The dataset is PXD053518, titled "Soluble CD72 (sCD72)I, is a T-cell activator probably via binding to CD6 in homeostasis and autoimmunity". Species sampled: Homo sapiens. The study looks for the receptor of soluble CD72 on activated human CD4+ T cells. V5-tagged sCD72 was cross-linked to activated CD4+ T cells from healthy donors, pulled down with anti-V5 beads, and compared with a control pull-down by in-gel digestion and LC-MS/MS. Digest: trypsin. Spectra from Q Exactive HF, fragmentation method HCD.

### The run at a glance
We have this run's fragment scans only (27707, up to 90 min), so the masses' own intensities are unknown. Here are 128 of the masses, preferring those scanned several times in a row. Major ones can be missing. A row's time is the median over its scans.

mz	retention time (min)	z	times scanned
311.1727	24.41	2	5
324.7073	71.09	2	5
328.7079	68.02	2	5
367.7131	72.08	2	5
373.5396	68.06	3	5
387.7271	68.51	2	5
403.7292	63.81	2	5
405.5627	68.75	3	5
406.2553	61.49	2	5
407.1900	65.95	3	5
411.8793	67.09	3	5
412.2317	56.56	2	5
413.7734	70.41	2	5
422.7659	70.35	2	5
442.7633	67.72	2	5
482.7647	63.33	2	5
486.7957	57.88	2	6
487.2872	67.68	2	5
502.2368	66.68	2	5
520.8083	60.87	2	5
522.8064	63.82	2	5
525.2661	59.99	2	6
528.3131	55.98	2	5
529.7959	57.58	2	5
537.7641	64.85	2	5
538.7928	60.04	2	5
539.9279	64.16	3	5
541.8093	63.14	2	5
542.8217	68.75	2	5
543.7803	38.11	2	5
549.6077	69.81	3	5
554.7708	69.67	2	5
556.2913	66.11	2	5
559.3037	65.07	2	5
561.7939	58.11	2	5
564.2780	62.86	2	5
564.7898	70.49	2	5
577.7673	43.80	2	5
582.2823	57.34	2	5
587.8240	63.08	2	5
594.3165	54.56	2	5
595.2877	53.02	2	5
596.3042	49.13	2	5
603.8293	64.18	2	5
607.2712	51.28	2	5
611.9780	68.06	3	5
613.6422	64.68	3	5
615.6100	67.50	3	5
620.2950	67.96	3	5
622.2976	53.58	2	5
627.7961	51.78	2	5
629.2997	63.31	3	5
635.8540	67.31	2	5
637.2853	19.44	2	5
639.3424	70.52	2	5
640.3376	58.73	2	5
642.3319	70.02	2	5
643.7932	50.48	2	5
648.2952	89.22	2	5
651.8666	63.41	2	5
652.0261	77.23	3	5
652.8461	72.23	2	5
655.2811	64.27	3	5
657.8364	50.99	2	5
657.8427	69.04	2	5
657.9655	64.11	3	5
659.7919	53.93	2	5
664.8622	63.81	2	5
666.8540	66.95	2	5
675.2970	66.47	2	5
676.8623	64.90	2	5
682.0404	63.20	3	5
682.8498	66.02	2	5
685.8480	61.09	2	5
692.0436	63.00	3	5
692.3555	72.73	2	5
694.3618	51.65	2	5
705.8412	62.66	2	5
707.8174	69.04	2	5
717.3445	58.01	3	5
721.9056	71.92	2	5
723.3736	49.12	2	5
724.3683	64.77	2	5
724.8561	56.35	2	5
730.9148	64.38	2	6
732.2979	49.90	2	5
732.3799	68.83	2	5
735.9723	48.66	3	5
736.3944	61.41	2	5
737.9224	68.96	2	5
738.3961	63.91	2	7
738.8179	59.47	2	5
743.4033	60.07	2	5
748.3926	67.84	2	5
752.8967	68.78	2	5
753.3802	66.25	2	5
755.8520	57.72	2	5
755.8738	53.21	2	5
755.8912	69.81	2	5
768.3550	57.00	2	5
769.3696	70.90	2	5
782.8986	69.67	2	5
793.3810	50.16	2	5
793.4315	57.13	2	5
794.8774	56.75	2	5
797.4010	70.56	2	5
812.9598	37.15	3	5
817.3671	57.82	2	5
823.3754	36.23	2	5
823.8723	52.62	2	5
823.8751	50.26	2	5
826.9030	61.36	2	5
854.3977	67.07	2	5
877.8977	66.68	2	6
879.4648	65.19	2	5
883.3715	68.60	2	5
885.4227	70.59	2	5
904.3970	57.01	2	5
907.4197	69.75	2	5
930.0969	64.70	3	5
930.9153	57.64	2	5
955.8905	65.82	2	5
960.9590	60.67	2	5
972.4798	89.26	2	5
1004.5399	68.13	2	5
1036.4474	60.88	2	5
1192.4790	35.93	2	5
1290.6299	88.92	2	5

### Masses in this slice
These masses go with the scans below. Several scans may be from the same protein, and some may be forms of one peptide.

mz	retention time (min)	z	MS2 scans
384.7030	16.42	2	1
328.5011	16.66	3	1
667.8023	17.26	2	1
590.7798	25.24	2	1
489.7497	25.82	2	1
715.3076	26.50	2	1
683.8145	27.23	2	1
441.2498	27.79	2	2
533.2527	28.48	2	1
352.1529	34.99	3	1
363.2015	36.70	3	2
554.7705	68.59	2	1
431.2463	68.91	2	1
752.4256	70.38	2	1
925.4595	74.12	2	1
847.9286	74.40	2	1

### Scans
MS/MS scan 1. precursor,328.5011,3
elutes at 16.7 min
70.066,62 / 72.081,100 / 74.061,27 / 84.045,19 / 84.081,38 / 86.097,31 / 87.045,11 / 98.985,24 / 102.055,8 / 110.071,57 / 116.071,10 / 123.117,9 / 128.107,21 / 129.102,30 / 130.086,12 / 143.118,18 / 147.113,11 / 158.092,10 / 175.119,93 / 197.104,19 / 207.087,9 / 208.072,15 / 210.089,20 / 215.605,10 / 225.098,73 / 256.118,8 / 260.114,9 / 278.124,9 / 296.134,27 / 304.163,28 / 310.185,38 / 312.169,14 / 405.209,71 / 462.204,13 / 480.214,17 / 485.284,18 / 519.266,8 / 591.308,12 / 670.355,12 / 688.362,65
Candidate peptides:
#1 ASHPSVTER, 99%
From: Mannosyl-oligosaccharide glucosidase (MOGS, Q13724)
Ion assignments:
  70.066 P immonium
  72.081 V immonium
  74.061 T immonium
  84.045 E-H2O immonium
  102.055 E immonium
  110.071 H immonium
  158.092 y1-NH3
  175.119 y1
  197.104 int SH-CO
  207.087 int SH-H2O
  225.098 int SH
  278.124 b3-H2O
  296.134 b3
  304.163 y2
  405.209 y3
  462.204 b5-H2O
  591.308 y5
  670.355 y6-H2O
  688.362 y6

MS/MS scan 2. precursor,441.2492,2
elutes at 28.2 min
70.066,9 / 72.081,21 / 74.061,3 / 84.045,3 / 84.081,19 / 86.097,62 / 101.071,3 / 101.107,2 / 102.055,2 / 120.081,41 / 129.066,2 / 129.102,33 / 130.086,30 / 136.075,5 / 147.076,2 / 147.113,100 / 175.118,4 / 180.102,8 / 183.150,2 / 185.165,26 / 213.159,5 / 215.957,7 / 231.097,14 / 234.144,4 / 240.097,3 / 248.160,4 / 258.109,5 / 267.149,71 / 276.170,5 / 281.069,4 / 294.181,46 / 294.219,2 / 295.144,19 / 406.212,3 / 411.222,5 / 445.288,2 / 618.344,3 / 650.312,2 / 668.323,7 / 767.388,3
Candidate peptides: no reliable match

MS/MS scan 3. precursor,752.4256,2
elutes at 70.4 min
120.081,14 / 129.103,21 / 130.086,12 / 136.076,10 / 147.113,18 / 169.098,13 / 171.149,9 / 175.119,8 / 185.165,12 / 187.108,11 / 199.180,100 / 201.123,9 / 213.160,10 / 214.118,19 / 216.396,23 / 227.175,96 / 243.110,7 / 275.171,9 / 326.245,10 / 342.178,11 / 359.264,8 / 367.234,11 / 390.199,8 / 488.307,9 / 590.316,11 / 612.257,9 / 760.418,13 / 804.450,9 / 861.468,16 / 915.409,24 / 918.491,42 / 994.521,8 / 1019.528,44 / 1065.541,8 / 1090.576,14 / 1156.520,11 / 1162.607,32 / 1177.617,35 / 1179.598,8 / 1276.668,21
Candidate peptides:
#1 LLVKMPFQTSPGGK picked at isotope +1, 30%
#2 something unlisted, 70%
From: Methyl-CpG-binding protein 2 (MECP2, P51608), if the peptide is right
Ion assignments:
  120.081 F immonium
  129.103 y1-H2O
  130.086 y1-NH3
  147.113 y1
  185.165 int LV-CO
  187.108 y2-NH3
  199.180 a2
  213.160 int LV
  227.175 b2
  326.245 b3
  1177.617 y11
  1276.668 y12

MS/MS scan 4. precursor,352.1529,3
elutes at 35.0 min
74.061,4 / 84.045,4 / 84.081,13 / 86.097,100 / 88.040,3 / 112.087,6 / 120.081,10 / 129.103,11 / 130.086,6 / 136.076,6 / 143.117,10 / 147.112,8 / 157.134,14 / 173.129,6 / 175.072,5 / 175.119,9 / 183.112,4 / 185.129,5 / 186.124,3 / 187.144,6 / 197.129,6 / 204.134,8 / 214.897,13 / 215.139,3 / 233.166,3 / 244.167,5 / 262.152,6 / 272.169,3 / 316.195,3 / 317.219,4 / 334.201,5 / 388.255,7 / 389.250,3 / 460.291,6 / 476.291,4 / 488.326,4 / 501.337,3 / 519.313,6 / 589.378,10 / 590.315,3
Candidate peptides: no peptide assigned

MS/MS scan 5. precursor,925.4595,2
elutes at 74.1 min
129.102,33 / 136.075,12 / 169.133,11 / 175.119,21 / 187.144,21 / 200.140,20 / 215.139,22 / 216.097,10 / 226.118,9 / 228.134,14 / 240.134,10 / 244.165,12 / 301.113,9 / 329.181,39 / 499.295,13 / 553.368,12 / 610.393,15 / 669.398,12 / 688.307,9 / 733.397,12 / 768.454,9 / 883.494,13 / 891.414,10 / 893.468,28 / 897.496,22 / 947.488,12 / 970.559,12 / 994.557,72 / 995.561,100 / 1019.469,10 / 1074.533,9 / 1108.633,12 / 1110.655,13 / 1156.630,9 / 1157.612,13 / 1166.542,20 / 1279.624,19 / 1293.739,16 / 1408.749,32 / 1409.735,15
Candidate peptides:
#1 [Gln->pyro-Glu]-QLDFNSSKDVAVM[Oxidation]QLR, 90%
From: Coatomer subunit alpha (COPA, P53621)
Ion assignments:
  175.119 y1
  499.295 y4-CH4SO
  688.307 b6
  733.397 y6
  883.494 y8-CH4SO
  947.488 y8
Further peaks fit a co-eluting peptide: TLNINGQIPTGEGPPLVK/2 at m/z 924.51, with b2 215.139, b3 329.181, y5 553.368, y6 610.393, y10 994.557

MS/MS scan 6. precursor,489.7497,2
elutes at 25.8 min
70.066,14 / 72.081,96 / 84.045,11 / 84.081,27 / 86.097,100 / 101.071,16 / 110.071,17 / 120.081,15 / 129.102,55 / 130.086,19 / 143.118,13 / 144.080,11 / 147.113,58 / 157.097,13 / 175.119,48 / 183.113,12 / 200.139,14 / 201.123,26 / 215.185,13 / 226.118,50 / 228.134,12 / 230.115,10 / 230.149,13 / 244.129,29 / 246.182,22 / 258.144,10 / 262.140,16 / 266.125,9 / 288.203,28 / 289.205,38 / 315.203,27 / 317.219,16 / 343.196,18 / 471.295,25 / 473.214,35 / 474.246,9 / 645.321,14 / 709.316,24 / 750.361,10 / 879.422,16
Candidate peptides:
#1 VGLSEM[Oxidation]AQK, 99%
From: ATPase family gene 2 protein homolog A (AFG2A, Q8NB90)
Ion assignments:
  72.081 V immonium
  84.045 E-H2O immonium
  84.081 K-NH3 immonium
  86.097 L/I immonium
  101.071 Q immonium
  129.102 a2
  130.086 y1-NH3
  147.113 y1
  157.097 b2
  258.144 y2-NH3
  645.321 y6-CH4SO
  709.316 y6
  879.422 y8

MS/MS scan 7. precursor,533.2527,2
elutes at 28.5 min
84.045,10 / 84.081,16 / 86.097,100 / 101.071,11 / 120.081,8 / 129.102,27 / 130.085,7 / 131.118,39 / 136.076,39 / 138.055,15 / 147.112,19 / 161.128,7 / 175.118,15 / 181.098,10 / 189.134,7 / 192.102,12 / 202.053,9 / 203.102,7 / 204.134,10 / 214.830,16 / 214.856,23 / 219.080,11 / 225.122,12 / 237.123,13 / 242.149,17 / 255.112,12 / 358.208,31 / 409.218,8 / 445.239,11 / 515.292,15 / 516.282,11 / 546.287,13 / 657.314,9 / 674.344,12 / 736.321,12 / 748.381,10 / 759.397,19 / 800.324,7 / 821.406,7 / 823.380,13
Candidate peptides:
#1 M[Oxidation]PFQTSPGGK, 99%
From: Methyl-CpG-binding protein 2 (MECP2, P51608)
Ion assignments:
  84.045 Q-NH3 immonium
  84.081 K-NH3 immonium
  101.071 Q immonium
  120.081 F immonium
  129.102 y1-H2O
  130.085 y1-NH3
  147.112 y1
  181.098 b2-CH4SO
  204.134 y2
  358.208 y4
  445.239 y5
  546.287 y6
  657.314 y7-NH3
  674.344 y7
  821.406 y8

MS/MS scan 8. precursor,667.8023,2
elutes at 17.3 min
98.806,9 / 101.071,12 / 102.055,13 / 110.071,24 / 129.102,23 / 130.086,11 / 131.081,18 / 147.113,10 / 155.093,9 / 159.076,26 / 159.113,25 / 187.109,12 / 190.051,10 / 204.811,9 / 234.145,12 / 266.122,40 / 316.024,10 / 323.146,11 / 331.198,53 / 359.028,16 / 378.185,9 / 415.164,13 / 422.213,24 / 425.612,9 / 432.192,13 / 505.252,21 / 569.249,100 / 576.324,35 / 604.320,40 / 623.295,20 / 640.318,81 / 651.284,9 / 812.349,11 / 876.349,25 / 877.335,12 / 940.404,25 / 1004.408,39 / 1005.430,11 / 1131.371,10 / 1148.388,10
Candidate peptides:
#1 [Acetyl]-M[Oxidation]QRADSEQPSK, 99%
From: Deoxynucleoside triphosphate triphosphohydrolase SAMHD1 (SAMHD1, Q9Y3Z3)
Ion assignments:
  101.071 Q immonium
  102.055 E immonium
  129.102 y1-H2O
  130.086 y1-NH3
  147.113 y1
  190.051 b1
  234.145 y2
  331.198 y3
  812.349 b7-CH4SO
  876.349 b7
  1004.408 b8

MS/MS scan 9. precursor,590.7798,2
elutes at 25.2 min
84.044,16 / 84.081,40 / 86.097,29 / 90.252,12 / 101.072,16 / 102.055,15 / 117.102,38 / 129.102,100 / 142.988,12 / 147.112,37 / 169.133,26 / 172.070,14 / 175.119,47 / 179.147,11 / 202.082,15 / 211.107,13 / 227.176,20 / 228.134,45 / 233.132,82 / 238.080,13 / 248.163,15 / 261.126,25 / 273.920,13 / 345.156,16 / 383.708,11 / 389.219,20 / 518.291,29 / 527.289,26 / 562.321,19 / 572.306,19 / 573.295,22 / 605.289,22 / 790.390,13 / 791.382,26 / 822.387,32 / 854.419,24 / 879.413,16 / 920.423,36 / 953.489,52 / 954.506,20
Candidate peptides:
#1 M[Oxidation]IESVTDNQK, 99%
From: Ubiquitin carboxyl-terminal hydrolase 16 (USP16, Q9Y5T5)
Ion assignments:
  84.044 E-H2O immonium
  84.081 K-NH3 immonium
  86.097 L/I immonium
  101.072 Q immonium
  102.055 E immonium
  129.102 y1-H2O
  147.112 y1
  233.132 a2
  261.126 b2
  389.219 y3
  605.289 y5
  791.382 y7
  920.423 y8

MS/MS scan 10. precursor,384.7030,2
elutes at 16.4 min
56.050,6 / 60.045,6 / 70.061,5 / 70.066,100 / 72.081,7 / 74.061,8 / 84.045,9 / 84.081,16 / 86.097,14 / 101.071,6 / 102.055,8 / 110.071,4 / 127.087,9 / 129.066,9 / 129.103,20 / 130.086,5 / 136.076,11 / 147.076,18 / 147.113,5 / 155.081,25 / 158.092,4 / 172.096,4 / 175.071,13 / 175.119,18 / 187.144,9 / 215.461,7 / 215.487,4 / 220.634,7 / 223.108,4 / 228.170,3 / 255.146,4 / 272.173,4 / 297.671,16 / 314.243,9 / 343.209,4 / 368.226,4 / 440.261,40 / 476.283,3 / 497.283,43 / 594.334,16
Candidate peptides:
#1 SSPGPAPR, 99%
From: Transmembrane protein 245 (TMEM245, Q9H330)
Ion assignments:
  60.045 a1
  70.066 P immonium
  127.087 int PG-CO
  147.076 a2
  155.081 int PG
  158.092 y1-NH3
  175.071 b2
  175.119 y1
  220.634 y4++
  255.146 y2-NH3
  272.173 y2
  297.671 y6++
  343.209 y3
  440.261 y4
  497.283 y5
  594.334 y6

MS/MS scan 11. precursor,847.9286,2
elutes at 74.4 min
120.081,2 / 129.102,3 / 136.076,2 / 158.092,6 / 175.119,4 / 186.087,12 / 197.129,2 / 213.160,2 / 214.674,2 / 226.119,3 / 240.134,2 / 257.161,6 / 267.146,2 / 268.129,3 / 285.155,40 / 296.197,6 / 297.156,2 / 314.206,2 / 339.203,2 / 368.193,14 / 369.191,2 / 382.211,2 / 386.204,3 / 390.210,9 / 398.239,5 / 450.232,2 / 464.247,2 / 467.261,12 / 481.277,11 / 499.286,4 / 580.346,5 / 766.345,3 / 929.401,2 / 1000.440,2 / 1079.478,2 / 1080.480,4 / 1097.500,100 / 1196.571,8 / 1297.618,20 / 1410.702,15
Candidate peptides:
#1 NAVITVPAYFNDSQR, 99%
From: Stress-70 protein, mitochondrial (HSPA9, P38646) (or a close relative)
Ion assignments:
  120.081 F immonium
  136.076 Y immonium
  158.092 a2
  175.119 y1
  186.087 b2
  197.129 int VP
  213.160 int VI
  257.161 a3
  267.146 b3-H2O
  268.129 b3-NH3
  285.155 b3
  296.197 int VIT-H2O
  314.206 int VIT
  390.210 y3
  398.239 b4
  481.277 b5-H2O
  499.286 b5
  580.346 b6-H2O
  766.345 y6
  929.401 y7
  1000.440 y8
  1079.478 y9-H2O
  1080.480 y9-NH3
  1097.500 y9
  1196.571 y10
  1297.618 y11
  1410.702 y12

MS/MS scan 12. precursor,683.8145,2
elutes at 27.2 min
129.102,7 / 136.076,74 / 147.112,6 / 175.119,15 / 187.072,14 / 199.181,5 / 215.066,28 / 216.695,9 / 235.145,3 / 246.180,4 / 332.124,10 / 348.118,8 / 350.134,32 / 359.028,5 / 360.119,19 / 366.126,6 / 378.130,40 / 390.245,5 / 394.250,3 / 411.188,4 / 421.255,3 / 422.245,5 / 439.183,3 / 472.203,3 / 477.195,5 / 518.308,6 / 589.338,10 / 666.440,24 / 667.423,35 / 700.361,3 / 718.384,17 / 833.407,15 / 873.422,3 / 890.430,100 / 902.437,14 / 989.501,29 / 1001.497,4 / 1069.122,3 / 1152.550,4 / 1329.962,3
Candidate peptides: unknown

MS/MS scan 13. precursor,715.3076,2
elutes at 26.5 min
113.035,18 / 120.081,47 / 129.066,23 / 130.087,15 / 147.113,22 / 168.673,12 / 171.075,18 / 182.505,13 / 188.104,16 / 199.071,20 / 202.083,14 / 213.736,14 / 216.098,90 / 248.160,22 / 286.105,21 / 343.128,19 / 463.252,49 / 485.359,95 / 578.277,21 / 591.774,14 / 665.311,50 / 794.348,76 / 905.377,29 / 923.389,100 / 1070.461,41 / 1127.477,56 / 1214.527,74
Candidate peptides:
#1 TNSGFEESDSGATK, 99%
From: Serine/threonine-protein phosphatase 6 regulatory ankyrin repeat subunit B (ANKRD44, Q8N8A2)
Ion assignments:
  120.081 F immonium
  129.066 int GA
  130.087 y1-NH3
  147.113 y1
  188.104 a2
  199.071 b2-NH3
  202.083 int NS
  216.098 b2
  248.160 y2
  286.105 b3-NH3
  343.128 b4-NH3
  463.252 y5
  578.277 y6
  665.311 y7
  794.348 y8
  905.377 y9-H2O
  923.389 y9
  1070.461 y10
  1127.477 y11
  1214.527 y12

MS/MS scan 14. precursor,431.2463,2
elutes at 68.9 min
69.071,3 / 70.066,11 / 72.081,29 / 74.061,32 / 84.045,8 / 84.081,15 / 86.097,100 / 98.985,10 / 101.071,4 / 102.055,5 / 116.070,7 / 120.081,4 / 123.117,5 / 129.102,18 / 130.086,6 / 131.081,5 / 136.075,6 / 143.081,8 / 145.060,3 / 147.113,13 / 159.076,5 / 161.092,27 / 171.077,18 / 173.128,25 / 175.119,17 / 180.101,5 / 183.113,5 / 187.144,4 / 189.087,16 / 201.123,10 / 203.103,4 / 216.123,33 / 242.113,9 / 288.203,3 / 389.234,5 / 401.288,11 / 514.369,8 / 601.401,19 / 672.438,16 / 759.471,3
Candidate peptides:
#1 [Acetyl]-M[Oxidation]ASILLR, 99%
From: Mitochondrial proton/calcium exchanger protein (LETM1, O95202)
Ion assignments:
  86.097 L/I immonium
  175.119 y1
  288.203 y2
  401.288 y3
  514.369 y4
  601.401 y5
  672.438 y6

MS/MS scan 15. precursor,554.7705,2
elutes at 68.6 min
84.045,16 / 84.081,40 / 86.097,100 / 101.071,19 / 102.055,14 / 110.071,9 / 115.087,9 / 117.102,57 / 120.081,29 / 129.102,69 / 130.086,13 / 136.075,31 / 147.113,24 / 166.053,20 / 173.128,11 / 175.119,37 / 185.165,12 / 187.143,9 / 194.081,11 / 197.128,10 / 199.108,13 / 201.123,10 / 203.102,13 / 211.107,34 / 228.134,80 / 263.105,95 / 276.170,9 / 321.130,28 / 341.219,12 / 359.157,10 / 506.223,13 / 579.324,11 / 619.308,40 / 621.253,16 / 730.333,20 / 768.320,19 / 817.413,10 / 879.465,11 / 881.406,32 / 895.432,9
Candidate peptides:
#1 VQLFKDDPM[Oxidation], 99%
From: Deoxynucleoside triphosphate triphosphohydrolase SAMHD1 (SAMHD1, Q9Y3Z3)
Ion assignments:
  84.045 Q-NH3 immonium
  84.081 K-NH3 immonium
  86.097 L/I immonium
  101.071 Q immonium
  102.055 y1-CH4SO
  120.081 F immonium
  166.053 y1
  199.108 y2-CH4SO
  211.107 b2-NH3
  228.134 b2
  263.105 y2
  276.170 int FK
  341.219 b3
  359.157 int KDD
  506.223 int FKDD
  621.253 y5
  768.320 y6
  817.413 y7-CH4SO
  881.406 y7

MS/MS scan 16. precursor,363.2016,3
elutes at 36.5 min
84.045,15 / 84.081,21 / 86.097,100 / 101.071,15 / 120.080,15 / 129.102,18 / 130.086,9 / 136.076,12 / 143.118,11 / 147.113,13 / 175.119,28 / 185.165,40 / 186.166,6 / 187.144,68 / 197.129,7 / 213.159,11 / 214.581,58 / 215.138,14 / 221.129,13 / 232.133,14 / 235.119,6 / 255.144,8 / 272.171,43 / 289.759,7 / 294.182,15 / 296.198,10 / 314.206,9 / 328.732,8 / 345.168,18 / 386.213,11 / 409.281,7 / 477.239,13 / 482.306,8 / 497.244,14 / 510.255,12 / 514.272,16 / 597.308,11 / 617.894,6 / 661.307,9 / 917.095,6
Candidate peptides:
#1 VITIM[Oxidation]QNPR, 99%
From: Small ribosomal subunit protein uS13 (RPS18, P62269)
Ion assignments:
  84.045 Q-NH3 immonium
  86.097 L/I immonium
  101.071 Q immonium
  175.119 y1
  185.165 a2
  187.144 int IT-CO
  197.129 int IT-H2O
  213.159 b2
  215.138 int IT
  255.144 y2-NH3
  272.171 y2
  296.198 b3-H2O
  314.206 b3
  386.213 y3
  409.281 b4-H2O
  497.244 y4-NH3
  514.272 y4
  597.308 y5-CH4SO
  661.307 y5

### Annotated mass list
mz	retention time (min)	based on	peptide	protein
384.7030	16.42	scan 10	SSPGPAPR	TMEM245
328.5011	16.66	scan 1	ASHPSVTER	MOGS
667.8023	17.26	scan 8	[Acetyl]-M[Oxidation]QRADSEQPSK	SAMHD1
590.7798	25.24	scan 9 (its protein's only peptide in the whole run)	M[Oxidation]IESVTDNQK	USP16 (rests on one peptide)
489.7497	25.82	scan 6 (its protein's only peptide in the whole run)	VGLSEM[Oxidation]AQK	AFG2A (rests on one peptide)
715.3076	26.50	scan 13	TNSGFEESDSGATK	ANKRD44
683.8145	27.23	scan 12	no label	-
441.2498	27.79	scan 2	no label	-
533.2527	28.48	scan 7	M[Oxidation]PFQTSPGGK	MECP2
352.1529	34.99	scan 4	no label	-
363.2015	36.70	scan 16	VITIM[Oxidation]QNPR	RPS18
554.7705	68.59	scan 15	VQLFKDDPM[Oxidation]	SAMHD1
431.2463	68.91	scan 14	[Acetyl]-M[Oxidation]ASILLR	LETM1
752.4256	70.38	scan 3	LLVKMPFQTSPGGK picked at isotope +1 (only a guess)	MECP2, if the peptide is right
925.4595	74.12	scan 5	[Gln->pyro-Glu]-QLDFNSSKDVAVM[Oxidation]QLR	COPA
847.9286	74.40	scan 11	NAVITVPAYFNDSQR	HSPA9 (or a close relative)

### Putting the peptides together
- Scans 8 and 15: 2 peptides of Deoxynucleoside triphosphate triphosphohydrolase SAMHD1 (SAMHD1, Q9Y3Z3). These scans cover residues 1-11 and 618-626 of its 626 residues.